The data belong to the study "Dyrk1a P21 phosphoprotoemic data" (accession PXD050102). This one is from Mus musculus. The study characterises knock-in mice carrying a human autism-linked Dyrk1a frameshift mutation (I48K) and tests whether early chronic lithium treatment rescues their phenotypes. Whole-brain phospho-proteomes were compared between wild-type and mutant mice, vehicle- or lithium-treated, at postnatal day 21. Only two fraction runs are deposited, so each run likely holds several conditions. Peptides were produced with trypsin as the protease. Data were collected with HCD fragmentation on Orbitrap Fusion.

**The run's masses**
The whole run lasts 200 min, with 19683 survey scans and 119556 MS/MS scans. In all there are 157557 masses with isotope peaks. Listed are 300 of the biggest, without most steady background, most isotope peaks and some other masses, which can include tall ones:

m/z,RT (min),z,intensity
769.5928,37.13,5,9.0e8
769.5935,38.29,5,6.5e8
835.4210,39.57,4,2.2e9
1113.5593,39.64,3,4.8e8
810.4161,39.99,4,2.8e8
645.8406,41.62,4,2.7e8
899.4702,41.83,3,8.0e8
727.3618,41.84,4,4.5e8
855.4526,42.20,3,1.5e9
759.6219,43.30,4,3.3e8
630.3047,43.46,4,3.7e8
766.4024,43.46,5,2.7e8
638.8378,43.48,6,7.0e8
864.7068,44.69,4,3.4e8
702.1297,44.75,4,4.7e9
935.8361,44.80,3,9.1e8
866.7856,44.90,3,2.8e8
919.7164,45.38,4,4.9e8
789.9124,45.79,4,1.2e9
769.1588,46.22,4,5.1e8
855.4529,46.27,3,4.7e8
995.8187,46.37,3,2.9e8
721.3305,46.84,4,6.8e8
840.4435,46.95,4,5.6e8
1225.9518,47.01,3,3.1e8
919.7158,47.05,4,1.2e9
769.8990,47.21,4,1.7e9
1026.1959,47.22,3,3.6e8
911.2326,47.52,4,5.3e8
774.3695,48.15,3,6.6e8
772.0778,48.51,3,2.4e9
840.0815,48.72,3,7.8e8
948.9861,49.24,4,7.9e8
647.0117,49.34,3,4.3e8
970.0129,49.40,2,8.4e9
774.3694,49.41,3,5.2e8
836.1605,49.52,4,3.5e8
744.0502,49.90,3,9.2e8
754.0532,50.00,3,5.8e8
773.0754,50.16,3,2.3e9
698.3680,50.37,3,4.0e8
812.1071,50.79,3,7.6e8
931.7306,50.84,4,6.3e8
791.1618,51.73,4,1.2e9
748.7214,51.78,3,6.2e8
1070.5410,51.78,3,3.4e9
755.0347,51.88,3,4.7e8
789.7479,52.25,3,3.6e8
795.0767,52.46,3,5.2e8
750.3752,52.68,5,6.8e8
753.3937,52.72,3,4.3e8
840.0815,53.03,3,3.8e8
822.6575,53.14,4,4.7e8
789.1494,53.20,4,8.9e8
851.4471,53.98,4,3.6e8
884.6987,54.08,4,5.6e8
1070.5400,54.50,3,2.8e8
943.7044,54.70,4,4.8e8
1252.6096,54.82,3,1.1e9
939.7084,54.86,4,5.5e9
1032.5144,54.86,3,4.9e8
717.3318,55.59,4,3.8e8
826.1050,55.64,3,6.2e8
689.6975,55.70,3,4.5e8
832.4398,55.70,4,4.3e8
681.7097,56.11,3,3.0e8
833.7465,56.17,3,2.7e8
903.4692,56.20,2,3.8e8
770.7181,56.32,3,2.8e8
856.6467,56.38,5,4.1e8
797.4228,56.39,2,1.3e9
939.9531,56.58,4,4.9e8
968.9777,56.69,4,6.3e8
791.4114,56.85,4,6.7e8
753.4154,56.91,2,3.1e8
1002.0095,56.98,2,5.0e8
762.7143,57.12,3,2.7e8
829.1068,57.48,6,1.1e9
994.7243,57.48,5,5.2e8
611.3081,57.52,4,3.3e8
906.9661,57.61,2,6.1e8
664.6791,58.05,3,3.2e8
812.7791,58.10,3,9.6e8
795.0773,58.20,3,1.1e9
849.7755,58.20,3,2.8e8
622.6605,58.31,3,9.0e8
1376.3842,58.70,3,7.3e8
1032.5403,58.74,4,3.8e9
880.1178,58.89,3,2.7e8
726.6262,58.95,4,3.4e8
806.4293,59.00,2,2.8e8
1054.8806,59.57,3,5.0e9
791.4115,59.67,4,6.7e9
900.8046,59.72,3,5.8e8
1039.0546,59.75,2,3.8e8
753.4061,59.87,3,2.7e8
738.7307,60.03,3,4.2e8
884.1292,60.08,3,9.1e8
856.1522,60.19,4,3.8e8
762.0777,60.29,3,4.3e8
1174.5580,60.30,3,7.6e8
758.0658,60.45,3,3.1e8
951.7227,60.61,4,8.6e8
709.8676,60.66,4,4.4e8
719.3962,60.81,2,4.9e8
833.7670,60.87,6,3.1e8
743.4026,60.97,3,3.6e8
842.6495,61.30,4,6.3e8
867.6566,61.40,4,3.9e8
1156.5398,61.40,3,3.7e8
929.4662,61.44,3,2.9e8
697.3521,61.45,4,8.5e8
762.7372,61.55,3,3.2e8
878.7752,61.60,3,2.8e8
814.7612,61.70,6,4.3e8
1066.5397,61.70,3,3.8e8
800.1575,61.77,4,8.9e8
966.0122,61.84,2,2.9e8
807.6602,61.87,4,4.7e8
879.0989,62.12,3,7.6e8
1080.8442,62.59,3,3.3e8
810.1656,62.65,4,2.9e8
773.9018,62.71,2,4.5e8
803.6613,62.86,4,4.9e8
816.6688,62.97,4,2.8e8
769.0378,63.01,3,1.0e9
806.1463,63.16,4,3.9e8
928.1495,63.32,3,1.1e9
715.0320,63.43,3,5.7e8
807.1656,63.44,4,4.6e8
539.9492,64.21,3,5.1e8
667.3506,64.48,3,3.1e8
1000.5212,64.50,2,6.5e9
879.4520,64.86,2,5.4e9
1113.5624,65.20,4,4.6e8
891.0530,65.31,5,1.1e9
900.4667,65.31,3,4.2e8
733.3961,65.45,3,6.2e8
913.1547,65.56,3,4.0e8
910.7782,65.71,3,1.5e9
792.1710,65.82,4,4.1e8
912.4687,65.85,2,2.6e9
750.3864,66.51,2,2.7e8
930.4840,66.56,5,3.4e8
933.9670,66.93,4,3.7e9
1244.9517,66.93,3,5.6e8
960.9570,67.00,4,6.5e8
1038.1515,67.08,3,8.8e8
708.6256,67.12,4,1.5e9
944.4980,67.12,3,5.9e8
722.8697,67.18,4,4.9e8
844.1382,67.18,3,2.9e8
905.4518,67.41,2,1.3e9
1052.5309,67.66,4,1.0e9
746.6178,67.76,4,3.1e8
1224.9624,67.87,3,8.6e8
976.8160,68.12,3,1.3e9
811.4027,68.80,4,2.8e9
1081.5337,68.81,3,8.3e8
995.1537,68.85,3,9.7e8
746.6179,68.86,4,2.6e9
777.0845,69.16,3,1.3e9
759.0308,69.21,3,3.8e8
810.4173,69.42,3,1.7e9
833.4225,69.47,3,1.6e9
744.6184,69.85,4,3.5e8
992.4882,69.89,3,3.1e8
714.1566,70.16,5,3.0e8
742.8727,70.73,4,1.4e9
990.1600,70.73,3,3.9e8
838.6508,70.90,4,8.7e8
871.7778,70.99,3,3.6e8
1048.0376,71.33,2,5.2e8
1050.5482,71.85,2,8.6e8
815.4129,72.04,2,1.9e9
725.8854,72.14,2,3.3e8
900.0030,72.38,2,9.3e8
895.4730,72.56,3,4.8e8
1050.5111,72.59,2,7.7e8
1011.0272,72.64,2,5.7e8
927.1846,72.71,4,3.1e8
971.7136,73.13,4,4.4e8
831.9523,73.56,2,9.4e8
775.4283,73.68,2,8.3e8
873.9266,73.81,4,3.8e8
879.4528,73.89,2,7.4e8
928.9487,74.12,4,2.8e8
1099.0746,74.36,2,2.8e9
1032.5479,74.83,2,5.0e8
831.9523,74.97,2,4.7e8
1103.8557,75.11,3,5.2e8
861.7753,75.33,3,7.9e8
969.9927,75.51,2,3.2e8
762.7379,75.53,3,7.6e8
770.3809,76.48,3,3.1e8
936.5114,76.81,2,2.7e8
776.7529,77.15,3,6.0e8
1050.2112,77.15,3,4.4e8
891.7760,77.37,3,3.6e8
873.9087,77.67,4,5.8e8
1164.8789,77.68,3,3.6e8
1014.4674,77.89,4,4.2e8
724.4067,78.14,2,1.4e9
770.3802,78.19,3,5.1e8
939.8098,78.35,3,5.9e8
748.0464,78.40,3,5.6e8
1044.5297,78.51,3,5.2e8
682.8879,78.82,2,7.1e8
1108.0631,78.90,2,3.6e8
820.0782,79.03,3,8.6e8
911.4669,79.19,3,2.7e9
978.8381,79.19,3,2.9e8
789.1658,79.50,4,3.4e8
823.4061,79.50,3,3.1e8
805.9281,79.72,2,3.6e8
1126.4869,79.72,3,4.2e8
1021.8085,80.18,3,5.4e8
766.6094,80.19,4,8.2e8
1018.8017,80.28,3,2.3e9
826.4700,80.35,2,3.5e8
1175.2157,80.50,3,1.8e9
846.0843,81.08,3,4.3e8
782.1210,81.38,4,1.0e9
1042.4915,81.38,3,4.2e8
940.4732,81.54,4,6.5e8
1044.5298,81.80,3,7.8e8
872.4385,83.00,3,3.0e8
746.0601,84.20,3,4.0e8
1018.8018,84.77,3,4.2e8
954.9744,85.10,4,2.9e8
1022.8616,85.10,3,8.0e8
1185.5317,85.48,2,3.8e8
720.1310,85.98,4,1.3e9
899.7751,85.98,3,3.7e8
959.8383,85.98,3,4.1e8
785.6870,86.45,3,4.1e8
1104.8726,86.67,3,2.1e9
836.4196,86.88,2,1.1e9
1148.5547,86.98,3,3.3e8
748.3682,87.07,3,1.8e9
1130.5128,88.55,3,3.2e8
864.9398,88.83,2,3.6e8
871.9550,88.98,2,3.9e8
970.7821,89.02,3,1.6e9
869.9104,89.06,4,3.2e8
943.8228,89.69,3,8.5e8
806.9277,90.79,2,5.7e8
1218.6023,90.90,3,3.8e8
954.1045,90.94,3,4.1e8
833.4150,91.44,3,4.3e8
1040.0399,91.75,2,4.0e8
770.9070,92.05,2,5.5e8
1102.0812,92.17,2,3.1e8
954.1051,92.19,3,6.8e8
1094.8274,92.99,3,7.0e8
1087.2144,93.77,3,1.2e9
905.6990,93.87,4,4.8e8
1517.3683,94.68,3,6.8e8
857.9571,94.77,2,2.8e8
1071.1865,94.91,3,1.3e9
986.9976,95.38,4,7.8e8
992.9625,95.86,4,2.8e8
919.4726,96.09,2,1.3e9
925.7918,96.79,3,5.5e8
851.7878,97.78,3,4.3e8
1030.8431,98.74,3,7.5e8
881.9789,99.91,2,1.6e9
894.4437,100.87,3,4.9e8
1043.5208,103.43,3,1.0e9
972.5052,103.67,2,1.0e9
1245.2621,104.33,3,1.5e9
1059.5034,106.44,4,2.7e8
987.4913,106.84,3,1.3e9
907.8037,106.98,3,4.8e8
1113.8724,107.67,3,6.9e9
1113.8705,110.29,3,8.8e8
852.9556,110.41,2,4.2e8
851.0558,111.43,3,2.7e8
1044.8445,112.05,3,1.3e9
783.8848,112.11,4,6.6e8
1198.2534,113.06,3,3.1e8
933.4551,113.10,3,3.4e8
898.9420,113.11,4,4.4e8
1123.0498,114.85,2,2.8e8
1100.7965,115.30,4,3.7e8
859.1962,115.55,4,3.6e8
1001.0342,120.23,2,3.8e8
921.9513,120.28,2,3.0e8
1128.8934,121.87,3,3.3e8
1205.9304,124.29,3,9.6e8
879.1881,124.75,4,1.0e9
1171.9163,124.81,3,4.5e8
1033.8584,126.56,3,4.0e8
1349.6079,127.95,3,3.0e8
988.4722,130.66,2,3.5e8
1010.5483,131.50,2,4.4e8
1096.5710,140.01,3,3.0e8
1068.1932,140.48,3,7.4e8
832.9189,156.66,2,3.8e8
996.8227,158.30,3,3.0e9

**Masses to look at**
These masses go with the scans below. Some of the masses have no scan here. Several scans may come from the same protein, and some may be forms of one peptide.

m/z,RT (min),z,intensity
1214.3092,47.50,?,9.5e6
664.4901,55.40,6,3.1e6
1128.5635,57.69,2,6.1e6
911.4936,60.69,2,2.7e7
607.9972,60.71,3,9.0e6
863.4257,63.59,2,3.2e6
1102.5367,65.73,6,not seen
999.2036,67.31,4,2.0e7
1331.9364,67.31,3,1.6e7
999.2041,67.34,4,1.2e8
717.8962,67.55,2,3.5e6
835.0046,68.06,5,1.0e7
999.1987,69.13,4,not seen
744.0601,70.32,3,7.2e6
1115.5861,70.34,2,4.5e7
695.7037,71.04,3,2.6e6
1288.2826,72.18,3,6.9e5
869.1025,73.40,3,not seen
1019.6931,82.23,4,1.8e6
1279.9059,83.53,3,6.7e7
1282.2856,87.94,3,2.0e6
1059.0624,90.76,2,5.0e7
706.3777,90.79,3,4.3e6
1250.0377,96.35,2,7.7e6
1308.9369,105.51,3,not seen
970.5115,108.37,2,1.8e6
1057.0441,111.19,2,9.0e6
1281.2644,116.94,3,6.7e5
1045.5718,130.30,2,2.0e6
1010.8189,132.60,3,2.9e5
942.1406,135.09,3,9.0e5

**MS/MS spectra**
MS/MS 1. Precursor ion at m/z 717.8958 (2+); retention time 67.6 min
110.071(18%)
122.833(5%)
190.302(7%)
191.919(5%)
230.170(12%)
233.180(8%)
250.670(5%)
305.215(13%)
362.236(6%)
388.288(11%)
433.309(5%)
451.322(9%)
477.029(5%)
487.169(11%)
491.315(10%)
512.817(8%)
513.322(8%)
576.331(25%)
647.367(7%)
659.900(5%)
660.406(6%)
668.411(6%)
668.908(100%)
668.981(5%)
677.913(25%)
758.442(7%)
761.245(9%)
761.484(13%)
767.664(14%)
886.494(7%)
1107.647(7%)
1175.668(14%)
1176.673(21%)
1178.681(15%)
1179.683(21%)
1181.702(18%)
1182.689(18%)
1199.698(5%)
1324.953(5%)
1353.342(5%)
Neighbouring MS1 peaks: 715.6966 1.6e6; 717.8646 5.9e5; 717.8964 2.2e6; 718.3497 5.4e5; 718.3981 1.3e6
Peak labels: {"451.322": "y1 +K[+304.2071]", "362.236": "b1 +[+304.2071]-G", "576.331": "b3 +VD", "761.484": "y4-H3PO4", "758.442": "b5-H3PO4", "886.494": "b6-H3PO4", "433.309": "a2", "668.908": "precursor-H3PO4 2+", "305.215": "whole tag"}
Candidate: [+304.2071]-GVDLS[+79.9663]QK[+304.2071] 0.65; something else 0.35

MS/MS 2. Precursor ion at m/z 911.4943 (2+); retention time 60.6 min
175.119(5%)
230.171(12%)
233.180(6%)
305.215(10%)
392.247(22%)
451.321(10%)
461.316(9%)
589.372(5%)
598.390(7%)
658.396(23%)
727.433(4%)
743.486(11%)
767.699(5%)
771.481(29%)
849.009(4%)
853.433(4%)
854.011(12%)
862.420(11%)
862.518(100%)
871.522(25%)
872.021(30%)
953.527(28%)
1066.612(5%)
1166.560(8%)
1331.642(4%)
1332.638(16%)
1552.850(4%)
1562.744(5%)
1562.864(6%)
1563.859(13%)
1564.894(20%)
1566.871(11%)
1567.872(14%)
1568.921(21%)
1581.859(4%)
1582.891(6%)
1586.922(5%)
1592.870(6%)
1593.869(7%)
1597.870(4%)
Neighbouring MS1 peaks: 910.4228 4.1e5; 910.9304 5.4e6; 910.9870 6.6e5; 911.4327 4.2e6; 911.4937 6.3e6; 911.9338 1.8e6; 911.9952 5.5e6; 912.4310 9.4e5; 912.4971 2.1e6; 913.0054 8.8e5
Peak labels: {"451.321": "y1 +K[+304.2071]", "598.390": "y2 +F", "727.433": "y3 +E", "953.527": "y5 +PE", "1066.612": "y6 +I", "461.316": "b1 +[+304.2071]-R", "589.372": "b2 +Q", "658.396": "b3-H3PO4", "771.481": "b4-H3PO4", "305.215": "whole tag"}
Candidate: [+304.2071]-RQS[+79.9663]IPEEFK[+304.2071] 0.99

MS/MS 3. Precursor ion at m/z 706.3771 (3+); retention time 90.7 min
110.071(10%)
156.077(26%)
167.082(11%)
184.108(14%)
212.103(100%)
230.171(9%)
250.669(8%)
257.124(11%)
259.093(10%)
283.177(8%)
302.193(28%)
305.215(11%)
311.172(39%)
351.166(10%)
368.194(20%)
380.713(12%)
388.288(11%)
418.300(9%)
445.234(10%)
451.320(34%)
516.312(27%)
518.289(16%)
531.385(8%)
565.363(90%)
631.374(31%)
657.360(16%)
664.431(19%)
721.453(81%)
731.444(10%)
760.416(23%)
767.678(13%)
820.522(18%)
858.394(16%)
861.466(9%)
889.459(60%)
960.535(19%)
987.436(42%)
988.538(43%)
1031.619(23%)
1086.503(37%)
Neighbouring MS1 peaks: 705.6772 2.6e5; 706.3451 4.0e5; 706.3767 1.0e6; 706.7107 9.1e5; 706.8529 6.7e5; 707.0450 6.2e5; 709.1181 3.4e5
Peak labels: {"451.320": "y1 +K[+304.2071]", "565.363": "y2 +N", "664.431": "y3 +V", "721.453": "y4 +G", "820.522": "y5 +V", "1031.619": "y7 +PN", "516.312": "y7 2+", "858.394": "b5", "987.436": "b6 +E", "1086.503": "b7 +V", "518.289": "b3-H3PO4", "631.374": "b4-H3PO4", "760.416": "b5-H3PO4", "889.459": "b6-H3PO4", "184.108": "internal PN-CO", "212.103": "internal PN", "259.093": "internal EE", "311.172": "internal VPN", "368.194": "internal PNVG", "305.215": "whole tag"}
Candidate: [+304.2071]-SGS[+79.9663]LEEVPNVGVNK[+304.2071] 0.65; [+304.2071]-S[+79.9663]GSLEEVPNVGVNK[+304.2071] 0.35
These differ only in where the modification sits.

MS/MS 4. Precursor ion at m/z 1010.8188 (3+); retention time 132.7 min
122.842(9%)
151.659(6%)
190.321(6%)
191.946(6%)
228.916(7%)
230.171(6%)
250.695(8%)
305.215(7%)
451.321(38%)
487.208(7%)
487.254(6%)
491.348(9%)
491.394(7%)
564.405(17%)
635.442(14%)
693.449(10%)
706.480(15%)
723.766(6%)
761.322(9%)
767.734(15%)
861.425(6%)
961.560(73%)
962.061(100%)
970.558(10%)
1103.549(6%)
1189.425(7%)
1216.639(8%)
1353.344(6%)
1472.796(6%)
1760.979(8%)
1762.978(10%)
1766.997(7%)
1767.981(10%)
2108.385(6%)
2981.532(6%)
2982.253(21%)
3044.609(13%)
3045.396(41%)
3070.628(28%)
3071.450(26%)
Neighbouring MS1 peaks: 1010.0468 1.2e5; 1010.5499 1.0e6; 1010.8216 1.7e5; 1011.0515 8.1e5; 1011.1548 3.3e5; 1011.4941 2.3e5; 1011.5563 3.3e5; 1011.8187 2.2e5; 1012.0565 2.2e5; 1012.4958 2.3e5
Peak labels: {"451.321": "y1 +K[+304.2071]", "564.405": "y2 +L", "693.449": "y3 +E", "1189.425": "b7", "761.322": "b4-NH3", "305.215": "whole tag"}
Candidate: [+304.2071]-DEDNS[+79.9663]DEQESSGAIIYTVELK[+304.2071] 0.60; something else 0.40

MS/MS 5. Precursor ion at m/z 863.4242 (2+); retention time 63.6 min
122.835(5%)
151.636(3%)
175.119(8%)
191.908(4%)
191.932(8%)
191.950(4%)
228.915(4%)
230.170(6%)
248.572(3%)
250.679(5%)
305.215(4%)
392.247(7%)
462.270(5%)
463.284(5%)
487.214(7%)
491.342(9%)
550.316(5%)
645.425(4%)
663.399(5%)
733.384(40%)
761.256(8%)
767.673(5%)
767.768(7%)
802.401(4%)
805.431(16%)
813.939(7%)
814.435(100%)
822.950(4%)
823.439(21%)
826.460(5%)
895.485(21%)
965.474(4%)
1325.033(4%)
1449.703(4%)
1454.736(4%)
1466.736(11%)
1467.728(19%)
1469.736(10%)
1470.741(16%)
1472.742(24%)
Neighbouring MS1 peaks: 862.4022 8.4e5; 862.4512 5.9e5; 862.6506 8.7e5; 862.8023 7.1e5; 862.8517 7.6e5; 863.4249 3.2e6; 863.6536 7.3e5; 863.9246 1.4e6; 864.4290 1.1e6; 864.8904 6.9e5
Peak labels: {"175.119": "y1 +R", "462.270": "y4 +TVS", "733.384": "y7 +PSS", "392.247": "b1 +[+304.2071]-S", "463.284": "b2 +A", "550.316": "b3 +S", "663.399": "b4 +L", "826.460": "b5 +Y", "802.401": "y8-H3PO4", "965.474": "y9-H3PO4", "895.485": "b6-H3PO4", "814.435": "precursor-H3PO4 2+", "305.215": "whole tag"}
Candidate: [+304.2071]-SASLYS[+79.9663]PSSTVSR 0.99

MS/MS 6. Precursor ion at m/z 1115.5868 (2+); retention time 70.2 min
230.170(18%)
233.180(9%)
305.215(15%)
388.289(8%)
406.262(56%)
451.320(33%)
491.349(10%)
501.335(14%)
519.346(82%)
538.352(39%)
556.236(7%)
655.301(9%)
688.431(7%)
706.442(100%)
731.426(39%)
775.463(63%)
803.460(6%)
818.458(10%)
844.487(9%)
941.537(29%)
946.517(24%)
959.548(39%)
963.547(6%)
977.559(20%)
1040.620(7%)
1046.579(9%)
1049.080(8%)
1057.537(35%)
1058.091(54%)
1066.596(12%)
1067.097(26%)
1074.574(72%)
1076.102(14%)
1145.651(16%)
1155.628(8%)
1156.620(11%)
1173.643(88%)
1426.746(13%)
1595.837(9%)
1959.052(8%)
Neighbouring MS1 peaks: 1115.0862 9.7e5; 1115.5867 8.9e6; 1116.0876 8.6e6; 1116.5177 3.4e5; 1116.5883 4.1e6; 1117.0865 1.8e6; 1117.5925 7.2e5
Peak labels: {"451.320": "y1 +K[+304.2071]", "538.352": "y2 +S", "706.442": "y4 +PA", "406.262": "b1 +[+304.2071]-T", "519.346": "b2 +L", "731.426": "b4 +PD", "818.458": "b5 +S", "946.517": "b6 +Q", "1074.574": "b7 +Q", "1173.643": "b8 +V", "688.431": "y4-H2O", "775.463": "y5-H3PO4", "959.548": "y7-H3PO4", "501.335": "b2-H2O", "1155.628": "b8-H2O", "1156.620": "b8-NH3", "1426.746": "b11-H3PO4", "491.349": "a2", "1046.579": "a7", "1145.651": "a8", "1066.596": "precursor-H3PO4 2+", "556.236": "internal PDSQQ", "655.301": "internal PDSQQV", "305.215": "whole tag", "1067.097": "precursor-H3PO4 2+ 13C"}
Candidate: [+304.2071]-TLPDSQQVPSS[+79.9663]PASK[+304.2071] 0.98

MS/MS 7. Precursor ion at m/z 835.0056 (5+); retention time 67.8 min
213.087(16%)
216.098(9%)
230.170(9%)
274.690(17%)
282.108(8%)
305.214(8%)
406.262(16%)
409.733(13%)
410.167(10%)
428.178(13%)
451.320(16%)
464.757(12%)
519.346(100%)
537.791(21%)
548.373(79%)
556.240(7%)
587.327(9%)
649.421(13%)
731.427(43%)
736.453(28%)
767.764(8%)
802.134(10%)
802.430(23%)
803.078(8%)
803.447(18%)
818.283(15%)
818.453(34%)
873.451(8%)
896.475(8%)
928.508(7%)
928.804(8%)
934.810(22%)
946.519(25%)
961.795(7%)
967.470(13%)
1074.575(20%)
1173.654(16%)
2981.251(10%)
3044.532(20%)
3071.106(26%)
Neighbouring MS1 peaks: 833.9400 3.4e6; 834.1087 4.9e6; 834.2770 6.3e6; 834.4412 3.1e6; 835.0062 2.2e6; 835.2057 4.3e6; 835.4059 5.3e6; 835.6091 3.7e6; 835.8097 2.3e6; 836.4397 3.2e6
Peak labels: {"451.320": "y1 +K[+304.2071]", "548.373": "y2 +P", "274.690": "y2 2+", "649.421": "y3 +T", "736.453": "y4 +S", "406.262": "b1 +[+304.2071]-T", "519.346": "b2 +L", "731.427": "b4 +PD", "818.453": "b5 +S", "946.519": "b6 +Q", "1074.575": "b7 +Q", "1173.654": "b8 +V", "928.508": "b6-H2O", "213.087": "internal PD", "216.098": "internal SQ", "428.178": "internal PDSQ", "556.240": "internal PDSQQ", "305.214": "whole tag"}
Candidate: [+304.2071]-TLPDSQQVPSSPASK[+304.2071]HS[+79.9663]ISS[+79.9663]DHS[+79.9663]NVSTPK[+304.2071] 0.20; [+304.2071]-TLPDSQQVPSSPASK[+304.2071]HS[+79.9663]IS[+79.9663]SDHS[+79.9663]NVSTPK[+304.2071] 0.20; [+304.2071]-TLPDSQQVPSSPASK[+304.2071]HSIS[+79.9663]S[+79.9663]DHS[+79.9663]NVSTPK[+304.2071] 0.20; [+304.2071]-TLPDSQQVPSS[+79.9663]PASK[+304.2071]HS[+79.9663]IS[+79.9663]SDHSNVSTPK[+304.2071] 0.05; something else 0.35
These differ only in where the modification sits.

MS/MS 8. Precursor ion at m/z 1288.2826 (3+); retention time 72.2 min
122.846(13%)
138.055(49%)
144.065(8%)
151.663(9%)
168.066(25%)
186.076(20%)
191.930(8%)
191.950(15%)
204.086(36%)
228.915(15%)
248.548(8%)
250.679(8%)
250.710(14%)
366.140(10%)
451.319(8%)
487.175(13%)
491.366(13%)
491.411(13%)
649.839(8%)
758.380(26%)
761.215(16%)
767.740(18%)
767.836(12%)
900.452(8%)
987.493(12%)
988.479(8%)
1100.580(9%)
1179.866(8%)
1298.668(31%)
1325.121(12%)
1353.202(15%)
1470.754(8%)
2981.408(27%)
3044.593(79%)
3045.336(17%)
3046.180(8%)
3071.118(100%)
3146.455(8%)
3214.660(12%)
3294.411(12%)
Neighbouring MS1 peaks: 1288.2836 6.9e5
Peak labels: {"758.380": "y8", "900.452": "y10 +AA", "987.493": "y11 +S", "1100.580": "y12 +L", "1298.668": "y14 +PT", "649.839": "y14 2+", "1470.754": "y16 +AT"}
Candidate: [+304.2071]-RGSSLEEM[+15.9949]TGVSAGVEGS[+79.9663]QQATPTLSAAPAGEAGTR selected as M+2 0.25; [+304.2071]-RGSSLEEM[+15.9949]TGVS[+79.9663]AGVEGSQQATPTLSAAPAGEAGTR selected as M+2 0.15; [+304.2071]-RGSSLEEM[+15.9949]T[+79.9663]GVSAGVEGSQQATPTLSAAPAGEAGTR selected as M+2 0.05; [+304.2071]-RGSSLEEM[+15.9949]TGVSAGVEGSQQAT[+79.9663]PTLSAAPAGEAGTR selected as M+2 0.05; something else 0.50
These differ only in where the modification sits.

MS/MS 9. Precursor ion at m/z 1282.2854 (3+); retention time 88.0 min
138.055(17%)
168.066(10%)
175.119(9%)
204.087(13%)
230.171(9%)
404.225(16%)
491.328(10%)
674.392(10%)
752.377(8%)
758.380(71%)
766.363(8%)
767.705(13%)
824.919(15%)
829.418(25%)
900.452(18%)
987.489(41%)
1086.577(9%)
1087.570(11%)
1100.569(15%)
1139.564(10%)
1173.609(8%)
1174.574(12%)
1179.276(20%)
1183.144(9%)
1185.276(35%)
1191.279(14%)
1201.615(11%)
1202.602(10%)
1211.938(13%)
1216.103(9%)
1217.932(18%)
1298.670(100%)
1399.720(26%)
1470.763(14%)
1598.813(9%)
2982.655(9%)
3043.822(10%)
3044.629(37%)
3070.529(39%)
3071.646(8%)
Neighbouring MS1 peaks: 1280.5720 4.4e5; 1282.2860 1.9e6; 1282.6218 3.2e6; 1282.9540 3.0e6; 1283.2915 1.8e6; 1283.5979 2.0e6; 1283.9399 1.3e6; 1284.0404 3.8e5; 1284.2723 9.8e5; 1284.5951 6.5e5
Peak labels: {"175.119": "y1 +R", "404.225": "y4 +AGT", "758.380": "y8", "829.418": "y9 +A", "900.452": "y10 +A", "987.489": "y11 +S", "1100.569": "y12 +L", "1201.615": "y13 +T", "1298.670": "y14 +P", "1399.720": "y15 +T", "1470.763": "y16 +A", "1598.813": "y17 +Q", "766.363": "b11 2+", "674.392": "b4-H2O", "824.919": "b14-H3PO4 2+", "1174.574": "b21-H3PO4 2+"}
Candidate: [+304.2071]-RGSSLEEMT[+79.9663]GVSAGVEGSQQATPTLSAAPAGEAGTR 0.40; [+304.2071]-RGSS[+79.9663]LEEMTGVSAGVEGSQQATPTLSAAPAGEAGTR 0.20; [+304.2071]-RGS[+79.9663]SLEEMTGVSAGVEGSQQATPTLSAAPAGEAGTR 0.15; [+304.2071]-RGSSLEEMTGVS[+79.9663]AGVEGSQQATPTLSAAPAGEAGTR 0.10
These differ only in where the modification sits.

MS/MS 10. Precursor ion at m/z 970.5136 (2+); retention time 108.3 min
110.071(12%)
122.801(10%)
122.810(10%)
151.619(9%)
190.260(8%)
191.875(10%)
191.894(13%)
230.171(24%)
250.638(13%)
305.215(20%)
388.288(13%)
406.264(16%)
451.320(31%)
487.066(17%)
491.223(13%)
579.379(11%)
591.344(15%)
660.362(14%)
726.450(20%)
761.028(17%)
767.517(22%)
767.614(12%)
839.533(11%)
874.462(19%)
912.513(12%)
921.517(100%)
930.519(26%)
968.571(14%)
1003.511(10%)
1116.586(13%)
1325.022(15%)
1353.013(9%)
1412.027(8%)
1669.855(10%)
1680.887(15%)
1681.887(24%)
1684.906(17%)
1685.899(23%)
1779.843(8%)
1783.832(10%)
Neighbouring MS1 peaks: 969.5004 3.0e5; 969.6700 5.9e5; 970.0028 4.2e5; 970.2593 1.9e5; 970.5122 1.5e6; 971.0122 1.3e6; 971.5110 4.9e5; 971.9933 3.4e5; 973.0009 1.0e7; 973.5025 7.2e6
Peak labels: {"451.320": "y1 +K[+304.2071]", "579.379": "y2 +Q", "726.450": "y3 +F", "839.533": "y4 +L", "968.571": "y5 +E", "406.264": "b1 +[+304.2071]-T", "591.344": "b3 +GQ", "660.362": "b4-H3PO4", "874.462": "b6-H3PO4", "1003.511": "b7-H3PO4", "1116.586": "b8-H3PO4", "921.517": "precursor-H3PO4 2+", "305.215": "whole tag"}
Candidate: [+304.2071]-TGQS[+79.9663]VDELFQK[+304.2071] 0.99

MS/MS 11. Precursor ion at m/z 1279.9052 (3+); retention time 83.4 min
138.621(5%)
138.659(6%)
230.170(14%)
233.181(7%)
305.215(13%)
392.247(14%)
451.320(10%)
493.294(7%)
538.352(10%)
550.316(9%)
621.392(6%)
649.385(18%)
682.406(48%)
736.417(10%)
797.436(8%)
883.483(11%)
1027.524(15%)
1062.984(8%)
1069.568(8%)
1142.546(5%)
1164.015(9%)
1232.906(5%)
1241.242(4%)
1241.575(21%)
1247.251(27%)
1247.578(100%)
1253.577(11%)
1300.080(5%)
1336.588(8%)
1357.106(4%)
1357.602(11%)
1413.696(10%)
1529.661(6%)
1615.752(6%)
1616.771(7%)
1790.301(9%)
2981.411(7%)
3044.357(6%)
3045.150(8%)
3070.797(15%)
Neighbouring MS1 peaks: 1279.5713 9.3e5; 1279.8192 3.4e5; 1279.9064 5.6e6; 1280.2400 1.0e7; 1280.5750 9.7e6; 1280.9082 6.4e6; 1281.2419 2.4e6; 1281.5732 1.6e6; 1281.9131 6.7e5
Peak labels: {"451.320": "y1 +K[+304.2071]", "538.352": "y2 +S", "682.406": "y4 +GS", "797.436": "y5 +D", "1027.524": "y7 +TE", "1142.546": "y8 +D", "392.247": "b1 +[+304.2071]-S", "493.294": "b2 +T", "550.316": "b3 +G", "649.385": "b4 +V", "736.417": "b5 +S", "883.483": "b6 +F", "1069.568": "b7 +W", "1413.696": "b10 +TQD", "1615.752": "b12 +SD", "1062.984": "y16-H3PO4 2+", "1164.015": "y18-H3PO4 2+", "1357.106": "b21-H3PO4 2+", "1529.661": "b24-H3PO4 2+", "621.392": "a4", "1247.251": "precursor-H3PO4 3+", "305.215": "whole tag", "1247.578": "precursor-H3PO4 3+ 13C", "1357.602": "b21-H3PO4 2+ 13C"}
Candidate: [+304.2071]-STGVSFWTQDSDENEQERQS[+79.9663]DTEDGSSK[+304.2071] 0.98

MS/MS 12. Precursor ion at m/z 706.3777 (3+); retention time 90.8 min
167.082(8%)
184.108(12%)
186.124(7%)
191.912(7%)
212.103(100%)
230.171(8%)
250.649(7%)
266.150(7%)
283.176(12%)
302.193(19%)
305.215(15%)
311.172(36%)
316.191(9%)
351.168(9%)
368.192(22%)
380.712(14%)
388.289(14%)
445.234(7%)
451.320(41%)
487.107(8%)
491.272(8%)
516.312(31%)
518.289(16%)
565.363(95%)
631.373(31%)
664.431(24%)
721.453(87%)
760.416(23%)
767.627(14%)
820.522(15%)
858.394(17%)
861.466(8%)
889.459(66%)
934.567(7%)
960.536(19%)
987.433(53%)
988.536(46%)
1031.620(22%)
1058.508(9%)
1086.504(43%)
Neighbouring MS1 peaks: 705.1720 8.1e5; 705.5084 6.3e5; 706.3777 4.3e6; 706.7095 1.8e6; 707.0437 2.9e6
Peak labels: {"451.320": "y1 +K[+304.2071]", "565.363": "y2 +N", "664.431": "y3 +V", "721.453": "y4 +G", "820.522": "y5 +V", "934.567": "y6 +N", "1031.620": "y7 +P", "516.312": "y7 2+", "858.394": "b5", "987.433": "b6 +E", "1086.504": "b7 +V", "518.289": "b3-H3PO4", "631.373": "b4-H3PO4", "760.416": "b5-H3PO4", "889.459": "b6-H3PO4", "988.536": "b7-H3PO4", "1058.508": "a7", "184.108": "internal PN-CO", "212.103": "internal PN", "311.172": "internal VPN", "368.192": "internal PNVG", "305.215": "whole tag"}
Candidate: [+304.2071]-SGS[+79.9663]LEEVPNVGVNK[+304.2071] 0.55; [+304.2071]-S[+79.9663]GSLEEVPNVGVNK[+304.2071] 0.45
These differ only in where the modification sits.

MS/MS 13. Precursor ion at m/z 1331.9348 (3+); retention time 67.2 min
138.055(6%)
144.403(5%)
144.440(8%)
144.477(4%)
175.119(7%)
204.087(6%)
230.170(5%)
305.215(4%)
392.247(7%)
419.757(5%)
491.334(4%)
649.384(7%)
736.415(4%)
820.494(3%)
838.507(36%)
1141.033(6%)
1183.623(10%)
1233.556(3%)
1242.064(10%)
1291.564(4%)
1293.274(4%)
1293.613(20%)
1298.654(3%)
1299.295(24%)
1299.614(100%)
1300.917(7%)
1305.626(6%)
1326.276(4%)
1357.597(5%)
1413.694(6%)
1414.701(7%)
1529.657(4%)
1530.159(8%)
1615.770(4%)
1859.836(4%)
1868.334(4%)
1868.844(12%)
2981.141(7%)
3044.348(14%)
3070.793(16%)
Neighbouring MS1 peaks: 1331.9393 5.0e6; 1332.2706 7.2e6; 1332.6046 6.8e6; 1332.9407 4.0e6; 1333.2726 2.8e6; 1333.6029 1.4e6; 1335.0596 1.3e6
Relative to scan 11, the neutral mass is about 156.09 Da heavier. Shared peaks include that scan's b1, b4, b5, b10 and b12. Moved by the same mass: that scan's y4 to 838.507 (y5 here), y7 to 1183.623 (y8 here).
Peak labels: {"175.119": "y1 +R", "838.507": "y5", "419.757": "y5 2+", "1183.623": "y8 +TED", "392.247": "b1 +[+304.2071]-S", "649.384": "b4 +TGV", "736.415": "b5 +S", "1413.694": "b10", "1615.770": "b12 +SD", "820.494": "y5-H2O", "1141.033": "y17-H3PO4 2+", "1242.064": "y19-H3PO4 2+", "1529.657": "b24-H3PO4 2+", "305.215": "whole tag", "1414.701": "b10 13C", "1530.159": "b24-H3PO4 2+ 13C"}
Candidate: [+304.2071]-STGVSFWTQDSDENEQERQS[+79.9663]DTEDGSSK[+304.2071]R 0.90

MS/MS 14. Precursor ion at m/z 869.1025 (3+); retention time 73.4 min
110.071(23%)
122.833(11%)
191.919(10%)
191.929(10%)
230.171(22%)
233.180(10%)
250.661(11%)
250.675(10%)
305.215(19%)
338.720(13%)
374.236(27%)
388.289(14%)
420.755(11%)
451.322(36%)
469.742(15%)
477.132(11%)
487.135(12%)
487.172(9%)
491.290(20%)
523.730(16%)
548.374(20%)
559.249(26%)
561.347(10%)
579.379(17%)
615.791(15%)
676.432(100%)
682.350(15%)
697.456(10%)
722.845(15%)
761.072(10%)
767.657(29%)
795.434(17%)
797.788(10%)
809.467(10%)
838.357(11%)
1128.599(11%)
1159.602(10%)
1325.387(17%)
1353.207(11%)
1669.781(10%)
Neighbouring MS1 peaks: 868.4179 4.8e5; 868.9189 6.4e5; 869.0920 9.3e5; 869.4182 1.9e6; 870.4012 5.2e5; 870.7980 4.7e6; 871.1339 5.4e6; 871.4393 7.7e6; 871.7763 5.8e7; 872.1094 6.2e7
Peak labels: {"451.322": "y1 +K[+304.2071]", "579.379": "y2 +Q", "676.432": "y3 +P", "338.720": "y3 2+", "682.350": "b3 +[+304.2071]-S[+79.9663]PL", "795.434": "b4 +I", "697.456": "b4-H3PO4", "305.215": "whole tag"}
Candidate: [+304.2071]-S[+79.9663]PLIESTANM[+15.9949]ENNQPQK[+304.2071] 0.90

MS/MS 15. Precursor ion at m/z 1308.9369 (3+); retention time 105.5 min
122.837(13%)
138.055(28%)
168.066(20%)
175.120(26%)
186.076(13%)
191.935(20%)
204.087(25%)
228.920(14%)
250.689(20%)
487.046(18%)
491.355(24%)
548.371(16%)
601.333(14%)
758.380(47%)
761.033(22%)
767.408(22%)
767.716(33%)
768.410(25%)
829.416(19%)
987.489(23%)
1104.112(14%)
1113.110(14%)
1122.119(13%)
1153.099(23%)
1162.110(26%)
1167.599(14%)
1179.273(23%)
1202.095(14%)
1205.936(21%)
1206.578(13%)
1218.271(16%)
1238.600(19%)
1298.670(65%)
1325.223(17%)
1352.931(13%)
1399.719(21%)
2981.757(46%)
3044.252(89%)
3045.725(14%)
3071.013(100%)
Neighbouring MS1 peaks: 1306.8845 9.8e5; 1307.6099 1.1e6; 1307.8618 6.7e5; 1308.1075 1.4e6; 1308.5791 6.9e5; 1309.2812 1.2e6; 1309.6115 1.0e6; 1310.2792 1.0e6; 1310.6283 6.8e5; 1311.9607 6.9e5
Peak labels: {"175.120": "y1 +R", "758.380": "y8", "829.416": "y9 +A", "987.489": "y11 +SA", "1298.670": "y14 +PTL", "1399.719": "y15 +T"}
Candidate: [+304.2071]-RGSSLEEMTGVS[+79.9663]AGVEGS[+79.9663]QQATPTLSAAPAGEAGTR 0.10; [+304.2071]-RGSS[+79.9663]LEEMTGVSAGVEGS[+79.9663]QQATPTLSAAPAGEAGTR 0.05; [+304.2071]-RGS[+79.9663]SLEEMTGVSAGVEGS[+79.9663]QQATPTLSAAPAGEAGTR 0.05; [+304.2071]-RGSS[+79.9663]LEEMTGVS[+79.9663]AGVEGSQQATPTLSAAPAGEAGTR 0.05; something else 0.75
These differ only in where the modification sits.

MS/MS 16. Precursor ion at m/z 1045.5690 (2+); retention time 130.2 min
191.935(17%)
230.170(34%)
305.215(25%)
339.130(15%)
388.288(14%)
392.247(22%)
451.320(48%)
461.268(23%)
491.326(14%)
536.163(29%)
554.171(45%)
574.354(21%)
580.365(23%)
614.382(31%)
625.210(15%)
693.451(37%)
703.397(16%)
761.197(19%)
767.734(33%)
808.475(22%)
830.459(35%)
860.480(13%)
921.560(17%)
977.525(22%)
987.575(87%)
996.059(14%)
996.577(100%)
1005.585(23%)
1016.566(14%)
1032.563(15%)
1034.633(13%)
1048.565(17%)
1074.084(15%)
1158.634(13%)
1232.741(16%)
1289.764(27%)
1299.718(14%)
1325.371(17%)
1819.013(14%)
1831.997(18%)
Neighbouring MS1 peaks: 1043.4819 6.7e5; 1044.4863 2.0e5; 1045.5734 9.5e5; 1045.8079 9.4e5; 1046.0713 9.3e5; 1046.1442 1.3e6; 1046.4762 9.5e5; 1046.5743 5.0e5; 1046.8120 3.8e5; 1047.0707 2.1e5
Peak labels: {"451.320": "y1 +K[+304.2071]", "580.365": "y2 +E", "693.451": "y3 +I", "808.475": "y4 +D", "921.560": "y5 +L", "1034.633": "y6 +I", "1232.741": "y8 +PT", "1289.764": "y9 +G", "392.247": "b1 +[+304.2071]-S", "461.268": "b2-H3PO4", "574.354": "b3-H3PO4", "703.397": "b4-H3PO4", "1299.718": "b10-H3PO4", "996.577": "precursor-H3PO4 2+", "305.215": "whole tag"}
Candidate: [+304.2071]-SS[+79.9663]LEGPTILDIEK[+304.2071] 0.95

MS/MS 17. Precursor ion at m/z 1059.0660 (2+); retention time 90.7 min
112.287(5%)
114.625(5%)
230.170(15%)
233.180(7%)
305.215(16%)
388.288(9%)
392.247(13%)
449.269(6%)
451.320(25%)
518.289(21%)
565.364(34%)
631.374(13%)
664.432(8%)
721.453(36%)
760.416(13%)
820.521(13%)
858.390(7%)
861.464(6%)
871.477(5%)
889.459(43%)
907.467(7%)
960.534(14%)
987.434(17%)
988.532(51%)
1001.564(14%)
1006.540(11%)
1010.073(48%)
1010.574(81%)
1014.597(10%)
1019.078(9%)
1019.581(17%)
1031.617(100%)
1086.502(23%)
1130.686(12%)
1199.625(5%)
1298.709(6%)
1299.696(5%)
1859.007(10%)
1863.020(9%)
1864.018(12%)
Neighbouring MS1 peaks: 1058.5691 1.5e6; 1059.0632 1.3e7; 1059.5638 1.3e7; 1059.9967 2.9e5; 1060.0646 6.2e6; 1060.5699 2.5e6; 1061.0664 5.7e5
Peak labels: {"451.320": "y1 +K[+304.2071]", "565.364": "y2 +N", "664.432": "y3 +V", "721.453": "y4 +G", "820.521": "y5 +V", "1031.617": "y7 +PN", "1130.686": "y8 +V", "392.247": "b1 +[+304.2071]-S", "449.269": "b2 +G", "858.390": "b5 +S[+79.9663]LE", "987.434": "b6 +E", "1086.502": "b7 +V", "1014.597": "y7-NH3", "518.289": "b3-H3PO4", "631.374": "b4-H3PO4", "760.416": "b5-H3PO4", "889.459": "b6-H3PO4", "988.532": "b7-H3PO4", "1199.625": "b9-H3PO4", "1010.073": "precursor-H3PO4 2+", "305.215": "whole tag", "1010.574": "precursor-H3PO4 2+ 13C"}
Candidate: [+304.2071]-SGS[+79.9663]LEEVPNVGVNK[+304.2071] 0.99

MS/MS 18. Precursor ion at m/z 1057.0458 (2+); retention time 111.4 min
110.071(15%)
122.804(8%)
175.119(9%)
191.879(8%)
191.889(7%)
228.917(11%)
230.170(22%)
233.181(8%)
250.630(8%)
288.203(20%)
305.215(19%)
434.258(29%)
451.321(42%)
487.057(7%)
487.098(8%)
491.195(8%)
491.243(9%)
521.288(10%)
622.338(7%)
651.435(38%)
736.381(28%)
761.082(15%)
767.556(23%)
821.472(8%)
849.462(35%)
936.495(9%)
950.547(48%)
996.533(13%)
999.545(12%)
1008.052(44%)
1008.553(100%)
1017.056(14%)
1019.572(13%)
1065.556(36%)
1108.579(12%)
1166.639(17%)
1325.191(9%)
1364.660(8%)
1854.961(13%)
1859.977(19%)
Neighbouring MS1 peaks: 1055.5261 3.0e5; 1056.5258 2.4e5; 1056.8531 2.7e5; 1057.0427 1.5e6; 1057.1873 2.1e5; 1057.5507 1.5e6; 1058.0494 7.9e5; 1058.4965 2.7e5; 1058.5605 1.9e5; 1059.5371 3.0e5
Peak labels: {"451.321": "y1 +K[+304.2071]", "651.435": "y3 +SL", "950.547": "y6 +PSD", "434.258": "b1 +[+304.2071]-E", "521.288": "b2 +S", "622.338": "b3 +T", "736.381": "b4 +N", "849.462": "b5 +I", "996.533": "b6 +F", "1019.572": "y7-H3PO4", "1166.639": "y8-H3PO4", "1065.556": "b7-H3PO4", "1364.660": "b10-H3PO4", "821.472": "a5", "1008.052": "precursor-H3PO4 2+", "305.215": "whole tag", "1008.553": "precursor-H3PO4 2+ 13C"}
Candidate: [+304.2071]-ESTNIFS[+79.9663]PSDSLK[+304.2071] 0.99

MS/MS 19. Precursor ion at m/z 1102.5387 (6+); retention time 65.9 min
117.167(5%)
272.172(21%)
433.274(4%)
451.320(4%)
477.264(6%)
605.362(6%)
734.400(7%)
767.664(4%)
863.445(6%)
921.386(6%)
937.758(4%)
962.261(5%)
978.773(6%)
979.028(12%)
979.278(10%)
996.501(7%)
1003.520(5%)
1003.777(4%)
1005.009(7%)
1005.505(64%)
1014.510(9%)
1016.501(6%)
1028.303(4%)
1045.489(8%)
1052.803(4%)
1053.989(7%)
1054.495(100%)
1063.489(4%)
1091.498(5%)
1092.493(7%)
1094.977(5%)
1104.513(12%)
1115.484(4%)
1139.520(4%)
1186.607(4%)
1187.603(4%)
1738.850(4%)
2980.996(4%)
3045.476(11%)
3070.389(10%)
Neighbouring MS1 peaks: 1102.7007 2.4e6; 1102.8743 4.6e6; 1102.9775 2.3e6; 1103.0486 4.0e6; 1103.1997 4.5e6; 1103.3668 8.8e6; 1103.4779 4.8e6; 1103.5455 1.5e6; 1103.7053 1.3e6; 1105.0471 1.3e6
Peak labels: none made
Candidate: none found

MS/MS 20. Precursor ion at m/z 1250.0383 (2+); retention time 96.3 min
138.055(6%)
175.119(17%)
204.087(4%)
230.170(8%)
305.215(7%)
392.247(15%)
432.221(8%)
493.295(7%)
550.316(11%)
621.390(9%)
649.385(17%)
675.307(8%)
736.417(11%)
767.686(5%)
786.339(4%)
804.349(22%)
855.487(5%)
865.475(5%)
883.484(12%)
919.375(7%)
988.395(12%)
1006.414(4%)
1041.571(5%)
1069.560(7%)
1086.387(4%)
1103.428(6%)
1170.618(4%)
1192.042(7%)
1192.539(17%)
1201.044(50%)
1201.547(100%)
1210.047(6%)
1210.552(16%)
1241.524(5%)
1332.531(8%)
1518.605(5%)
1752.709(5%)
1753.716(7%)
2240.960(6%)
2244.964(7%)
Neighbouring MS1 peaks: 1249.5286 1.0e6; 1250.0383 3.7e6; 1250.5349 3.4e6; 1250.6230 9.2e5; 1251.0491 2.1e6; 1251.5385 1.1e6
Relative to scan 11, this peptide measures about 1338.63 Da lighter. The peaks in common include that scan's b1, b2, b3, b4, b5, b6 and b7.
Peak labels: {"175.119": "y1 +R", "432.221": "y3 +QE", "675.307": "y5 +NE", "804.349": "y6 +E", "919.375": "y7 +D", "392.247": "b1 +[+304.2071]-S", "493.295": "b2 +T", "550.316": "b3 +G", "649.385": "b4 +V", "736.417": "b5 +S", "883.484": "b6 +F", "1069.560": "b7 +W", "1170.618": "b8 +T", "786.339": "y6-H2O", "988.395": "y8-H3PO4", "1103.428": "y9-H3PO4", "1332.531": "y11-H3PO4", "1518.605": "y12-H3PO4", "1752.709": "y14-H3PO4", "865.475": "b6-H2O", "621.390": "a4", "855.487": "a6", "1041.571": "a7", "1201.044": "precursor-H3PO4 2+", "1241.524": "precursor-NH3 2+", "305.215": "whole tag", "1201.547": "precursor-H3PO4 2+ 13C", "1753.716": "y14-H3PO4 13C"}
Candidate: [+304.2071]-STGVSFWTQDS[+79.9663]DENEQER 0.99

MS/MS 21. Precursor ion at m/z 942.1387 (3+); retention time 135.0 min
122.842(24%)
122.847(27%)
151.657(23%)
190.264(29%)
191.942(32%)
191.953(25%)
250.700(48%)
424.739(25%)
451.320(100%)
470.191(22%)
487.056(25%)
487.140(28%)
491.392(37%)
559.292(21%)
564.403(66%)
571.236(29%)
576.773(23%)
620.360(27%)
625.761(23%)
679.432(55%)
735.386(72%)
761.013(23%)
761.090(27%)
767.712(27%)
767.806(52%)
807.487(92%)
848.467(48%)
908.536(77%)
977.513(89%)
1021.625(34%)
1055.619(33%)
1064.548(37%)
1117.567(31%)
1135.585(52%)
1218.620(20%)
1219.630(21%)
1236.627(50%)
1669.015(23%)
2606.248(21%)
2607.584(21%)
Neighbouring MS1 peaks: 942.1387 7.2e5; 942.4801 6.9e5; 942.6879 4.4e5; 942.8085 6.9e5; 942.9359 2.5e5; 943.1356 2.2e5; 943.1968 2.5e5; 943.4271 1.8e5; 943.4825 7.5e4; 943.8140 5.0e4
Peak labels: {"451.320": "y1 +K[+304.2071]", "564.403": "y2 +L", "679.432": "y3 +D", "807.487": "y5 +GA", "908.536": "y6 +T", "1021.625": "y7 +L", "620.360": "b3 +[+304.2071]-SLD", "735.386": "b4 +D", "848.467": "b5 +L", "977.513": "b6 +E", "1064.548": "b7 +S", "1135.585": "b8 +A", "1236.627": "b9 +T", "1117.567": "b8-H2O", "1218.620": "b9-H2O", "1219.630": "b9-H2O 13C"}
Candidate: [+304.2071]-SLDDLESATVS[+79.9663]DGELTGADLK[+304.2071] 0.99

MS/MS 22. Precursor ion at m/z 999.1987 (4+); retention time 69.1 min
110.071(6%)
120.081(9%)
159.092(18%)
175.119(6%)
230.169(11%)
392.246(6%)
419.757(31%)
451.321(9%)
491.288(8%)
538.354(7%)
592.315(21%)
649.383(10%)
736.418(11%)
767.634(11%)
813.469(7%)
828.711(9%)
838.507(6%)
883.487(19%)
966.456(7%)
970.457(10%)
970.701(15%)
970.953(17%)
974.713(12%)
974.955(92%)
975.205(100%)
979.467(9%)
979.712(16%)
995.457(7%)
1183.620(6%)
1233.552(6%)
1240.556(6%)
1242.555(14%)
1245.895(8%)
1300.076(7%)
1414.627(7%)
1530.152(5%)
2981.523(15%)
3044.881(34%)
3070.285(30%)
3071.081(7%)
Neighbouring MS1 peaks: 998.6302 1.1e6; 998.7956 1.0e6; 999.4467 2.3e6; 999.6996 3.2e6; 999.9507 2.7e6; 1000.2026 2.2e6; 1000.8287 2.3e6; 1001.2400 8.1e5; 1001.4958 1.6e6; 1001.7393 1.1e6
Peak labels: {"175.119": "y1 +R", "838.507": "y5", "419.757": "y5 2+", "1183.620": "y8 +TED", "592.315": "y8 2+", "392.246": "b1 +[+304.2071]-S", "649.383": "b4 +TGV", "736.418": "b5 +S", "883.487": "b6 +F", "974.713": "precursor-H3PO4 4+", "120.081": "immonium F", "159.092": "immonium W"}
Candidate: [+304.2071]-STGVSFWTQDS[+79.9663]DENEQERQSDTEDGSSK[+304.2071]R 0.35; [+304.2071]-STGVSFWTQDSDENEQERQS[+79.9663]DTEDGSSK[+304.2071]R 0.25; [+304.2071]-STGVSFWT[+79.9663]QDSDENEQERQSDTEDGSSK[+304.2071]R 0.25
These differ only in where the modification sits.

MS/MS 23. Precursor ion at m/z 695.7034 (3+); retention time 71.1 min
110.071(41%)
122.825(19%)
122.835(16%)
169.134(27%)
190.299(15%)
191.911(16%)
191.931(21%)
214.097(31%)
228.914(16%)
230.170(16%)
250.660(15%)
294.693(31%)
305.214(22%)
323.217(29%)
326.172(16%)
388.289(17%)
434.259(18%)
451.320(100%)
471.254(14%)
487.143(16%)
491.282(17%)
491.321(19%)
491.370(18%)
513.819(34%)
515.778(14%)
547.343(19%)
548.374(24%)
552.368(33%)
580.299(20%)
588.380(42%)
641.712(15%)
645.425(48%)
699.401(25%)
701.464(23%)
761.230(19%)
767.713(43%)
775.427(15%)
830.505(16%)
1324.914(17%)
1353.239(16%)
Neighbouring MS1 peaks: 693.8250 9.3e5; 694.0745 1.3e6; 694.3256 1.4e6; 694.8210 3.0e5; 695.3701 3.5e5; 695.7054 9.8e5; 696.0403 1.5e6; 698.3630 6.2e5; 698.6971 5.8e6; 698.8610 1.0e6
Peak labels: {"451.320": "y1 +K[+304.2071]", "588.380": "y2 +H", "294.693": "y2 2+", "701.464": "y3 +L", "830.505": "y4 +E", "513.819": "y6 2+ +PV", "434.259": "b1 +[+304.2071]-E", "547.343": "b2 +I", "326.172": "internal PVE", "110.071": "immonium H", "305.214": "whole tag"}
Candidate: [+304.2071]-EIM[+15.9949]S[+79.9663]PTPVELHK[+304.2071] 0.80; [+304.2071]-EIM[+15.9949]SPT[+79.9663]PVELHK[+304.2071] 0.20
These differ only in where the modification sits.

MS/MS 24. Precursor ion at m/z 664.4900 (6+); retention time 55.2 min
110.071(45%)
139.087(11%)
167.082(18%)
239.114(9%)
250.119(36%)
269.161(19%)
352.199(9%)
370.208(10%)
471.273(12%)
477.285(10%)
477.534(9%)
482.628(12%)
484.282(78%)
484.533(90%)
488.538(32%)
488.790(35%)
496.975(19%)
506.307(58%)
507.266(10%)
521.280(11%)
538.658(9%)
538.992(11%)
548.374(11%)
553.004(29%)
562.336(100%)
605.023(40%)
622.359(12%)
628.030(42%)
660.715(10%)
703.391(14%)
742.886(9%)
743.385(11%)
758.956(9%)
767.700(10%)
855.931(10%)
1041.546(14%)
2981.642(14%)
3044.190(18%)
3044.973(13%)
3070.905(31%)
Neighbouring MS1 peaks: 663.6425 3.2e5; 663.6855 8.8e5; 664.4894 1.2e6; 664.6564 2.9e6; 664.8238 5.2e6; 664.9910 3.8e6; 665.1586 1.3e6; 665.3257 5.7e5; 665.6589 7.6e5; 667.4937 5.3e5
Peak labels: {"269.161": "y2 +HI", "370.208": "y3 +T", "507.266": "y4 +H", "703.391": "y6 +PV", "352.199": "y6 2+", "1041.546": "y10", "521.280": "y10 2+", "482.628": "b11 3+", "758.956": "b12 2+ +A", "506.307": "b12 3+", "538.658": "b13 3+ +P", "562.336": "b14 3+ +A", "605.023": "b15 3+ +Q", "110.071": "immonium H", "538.992": "b13 3+ 13C"}
Candidate: [+304.2071]-AQGIRPRPPPAAPAQS[+79.9663]PPQS[+79.9663]PAHS[+79.9663]PPGSPVHTHI 0.70; something else 0.30

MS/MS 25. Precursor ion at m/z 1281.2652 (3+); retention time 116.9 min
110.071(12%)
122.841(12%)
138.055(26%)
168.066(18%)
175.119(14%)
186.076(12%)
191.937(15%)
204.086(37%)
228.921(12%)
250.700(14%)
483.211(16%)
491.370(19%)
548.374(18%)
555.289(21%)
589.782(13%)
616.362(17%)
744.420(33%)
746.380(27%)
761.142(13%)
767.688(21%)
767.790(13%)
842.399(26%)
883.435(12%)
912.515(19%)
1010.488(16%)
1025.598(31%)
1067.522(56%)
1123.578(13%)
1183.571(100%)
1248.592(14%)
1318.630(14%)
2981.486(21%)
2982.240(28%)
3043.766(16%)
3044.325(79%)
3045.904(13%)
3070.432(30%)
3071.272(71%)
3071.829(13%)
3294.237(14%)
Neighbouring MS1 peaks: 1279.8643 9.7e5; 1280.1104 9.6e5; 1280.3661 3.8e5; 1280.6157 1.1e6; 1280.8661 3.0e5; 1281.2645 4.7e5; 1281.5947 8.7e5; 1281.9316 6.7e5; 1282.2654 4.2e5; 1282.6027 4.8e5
Peak labels: {"175.119": "y1 +R", "746.380": "y7", "883.435": "y8 +H", "1067.522": "y10 +PS", "842.399": "b4", "1010.488": "b6 +PA", "1123.578": "b7 +L", "589.782": "y11-NH3 2+", "616.362": "b3-H3PO4", "744.420": "b4-H3PO4", "912.515": "b6-H3PO4", "1025.598": "b7-H3PO4", "110.071": "immonium H"}
Candidate: [+304.2071]-S[+79.9663]IEQPALPSDWSEQNSAFFQQPSHGGNLETR 0.90

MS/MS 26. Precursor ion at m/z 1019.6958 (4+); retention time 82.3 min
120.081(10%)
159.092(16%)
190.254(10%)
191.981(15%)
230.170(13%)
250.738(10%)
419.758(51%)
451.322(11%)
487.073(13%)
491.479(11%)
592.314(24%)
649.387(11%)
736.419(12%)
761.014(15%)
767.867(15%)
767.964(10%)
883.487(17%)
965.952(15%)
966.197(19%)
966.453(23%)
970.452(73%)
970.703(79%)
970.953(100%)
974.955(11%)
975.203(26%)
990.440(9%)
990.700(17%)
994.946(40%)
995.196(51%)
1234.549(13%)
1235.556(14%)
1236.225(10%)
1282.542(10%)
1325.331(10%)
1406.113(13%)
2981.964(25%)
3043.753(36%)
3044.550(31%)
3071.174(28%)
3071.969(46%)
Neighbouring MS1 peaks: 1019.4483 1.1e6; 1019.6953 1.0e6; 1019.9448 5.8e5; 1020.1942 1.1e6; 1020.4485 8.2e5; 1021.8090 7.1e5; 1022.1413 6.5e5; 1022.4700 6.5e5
Peak labels: {"419.758": "y5 2+", "592.314": "y8 2+ +TED", "649.387": "b4", "736.419": "b5 +S", "883.487": "b6 +F", "120.081": "immonium F", "159.092": "immonium W"}
Candidate: [+304.2071]-STGVSFWTQDS[+79.9663]DENEQERQS[+79.9663]DTEDGSSK[+304.2071]R selected as M+2 0.15; [+304.2071]-STGVSFWT[+79.9663]QDS[+79.9663]DENEQERQSDTEDGSSK[+304.2071]R selected as M+2 0.15; [+304.2071]-STGVSFWT[+79.9663]QDSDENEQERQS[+79.9663]DTEDGSSK[+304.2071]R selected as M+2 0.15; [+304.2071]-STGVSFWTQDSDENEQERQS[+79.9663]DT[+79.9663]EDGSSK[+304.2071]R selected as M+2 0.05; something else 0.50
These differ only in where the modification sits.

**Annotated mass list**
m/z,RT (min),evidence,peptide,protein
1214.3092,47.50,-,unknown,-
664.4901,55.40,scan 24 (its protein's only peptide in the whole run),[+304.2071]-AQGIRPRPPPAAPAQS[+79.9663]PPQS[+79.9663]PAHS[+79.9663]PPGSPVHTHI (uncertain),"Cpne5, if the peptide is right (rests on one peptide)"
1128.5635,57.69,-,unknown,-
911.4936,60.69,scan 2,[+304.2071]-RQS[+79.9663]IPEEFK[+304.2071],Grip1
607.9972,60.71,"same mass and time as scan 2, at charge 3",[+304.2071]-RQS[+79.9663]IPEEFK[+304.2071],Grip1
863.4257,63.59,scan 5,[+304.2071]-SASLYS[+79.9663]PSSTVSR,Topors
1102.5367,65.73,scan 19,unknown,-
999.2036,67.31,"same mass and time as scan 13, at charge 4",[+304.2071]-STGVSFWTQDSDENEQERQS[+79.9663]DTEDGSSK[+304.2071]R,Ppp1r12a
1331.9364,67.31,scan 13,[+304.2071]-STGVSFWTQDSDENEQERQS[+79.9663]DTEDGSSK[+304.2071]R,Ppp1r12a
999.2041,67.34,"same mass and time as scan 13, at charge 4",[+304.2071]-STGVSFWTQDSDENEQERQS[+79.9663]DTEDGSSK[+304.2071]R,Ppp1r12a
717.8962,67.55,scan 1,[+304.2071]-GVDLS[+79.9663]QK[+304.2071] (uncertain),"Rab24, if the peptide is right"
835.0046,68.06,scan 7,[+304.2071]-TLPDSQQVPSSPASK[+304.2071]HS[+79.9663]ISS[+79.9663]DHS[+79.9663]NVSTPK[+304.2071] (only a guess),"Rgs12, if the peptide is right"
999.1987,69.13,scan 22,[+304.2071]-STGVSFWTQDS[+79.9663]DENEQERQSDTEDGSSK[+304.2071]R (site uncertain),Ppp1r12a
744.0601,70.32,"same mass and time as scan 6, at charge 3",[+304.2071]-TLPDSQQVPSS[+79.9663]PASK[+304.2071],Rgs12
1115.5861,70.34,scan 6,[+304.2071]-TLPDSQQVPSS[+79.9663]PASK[+304.2071],Rgs12
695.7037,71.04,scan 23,[+304.2071]-EIM[+15.9949]S[+79.9663]PTPVELHK[+304.2071] (site uncertain),Grip1
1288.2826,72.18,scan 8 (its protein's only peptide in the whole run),[+304.2071]-RGSSLEEM[+15.9949]TGVSAGVEGS[+79.9663]QQATPTLSAAPAGEAGTR selected as M+2 (only a guess),"Mtus2, if the peptide is right (rests on one peptide)"
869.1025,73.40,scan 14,[+304.2071]-S[+79.9663]PLIESTANM[+15.9949]ENNQPQK[+304.2071],Ppp1r12a
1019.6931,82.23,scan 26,[+304.2071]-STGVSFWTQDS[+79.9663]DENEQERQS[+79.9663]DTEDGSSK[+304.2071]R selected as M+2 (only a guess),"Ppp1r12a, if the peptide is right"
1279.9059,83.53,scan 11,[+304.2071]-STGVSFWTQDSDENEQERQS[+79.9663]DTEDGSSK[+304.2071],Ppp1r12a
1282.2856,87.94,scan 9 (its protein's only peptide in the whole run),[+304.2071]-RGSSLEEMT[+79.9663]GVSAGVEGSQQATPTLSAAPAGEAGTR (site uncertain),Mtus2 (rests on one peptide)
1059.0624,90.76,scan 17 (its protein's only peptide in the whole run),[+304.2071]-SGS[+79.9663]LEEVPNVGVNK[+304.2071],Blvra (rests on one peptide)
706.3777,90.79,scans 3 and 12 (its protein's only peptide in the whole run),[+304.2071]-SGS[+79.9663]LEEVPNVGVNK[+304.2071] (site uncertain),Blvra (rests on one peptide)
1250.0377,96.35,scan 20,[+304.2071]-STGVSFWTQDS[+79.9663]DENEQER,Ppp1r12a
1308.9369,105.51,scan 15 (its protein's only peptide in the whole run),[+304.2071]-RGSSLEEMTGVS[+79.9663]AGVEGS[+79.9663]QQATPTLSAAPAGEAGTR (only a guess),"Mtus2, if the peptide is right (rests on one peptide)"
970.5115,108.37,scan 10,[+304.2071]-TGQS[+79.9663]VDELFQK[+304.2071],Rab24
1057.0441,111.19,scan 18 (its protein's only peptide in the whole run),[+304.2071]-ESTNIFS[+79.9663]PSDSLK[+304.2071],Atxn10 (rests on one peptide)
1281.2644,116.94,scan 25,[+304.2071]-S[+79.9663]IEQPALPSDWSEQNSAFFQQPSHGGNLETR,Grip1
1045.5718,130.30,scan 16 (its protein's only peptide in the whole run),[+304.2071]-SS[+79.9663]LEGPTILDIEK[+304.2071],Cyfip1 (rests on one peptide)
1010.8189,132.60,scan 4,[+304.2071]-DEDNS[+79.9663]DEQESSGAIIYTVELK[+304.2071] (uncertain),"Grip1, if the peptide is right"
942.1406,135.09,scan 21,[+304.2071]-SLDDLESATVS[+79.9663]DGELTGADLK[+304.2071],Rgs12

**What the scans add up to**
- Scans 2, 23 and 25: 3 peptides of Glutamate receptor-interacting protein 1 (Grip1, Q925T6). These scans cover residues 41-49, 992-1003 and 1091-1121 of its 1127 residues. Scan 4 may belong here too.
- Scans 6 and 21: 2 peptides of Regulator of G-protein signaling 12 (Rgs12, Q8CGE9). These scans cover residues 661-681 and 840-854 of its 1381 residues. Scan 7 may belong here too.
- Scans 11, 13, 14, 20 and 22: 4 peptides of Protein phosphatase 1 regulatory subunit 12A (Ppp1r12a, Q9DBR7). These scans cover residues 299-315 and 851-879 of its 1029 residues. Scan 26 may belong here too.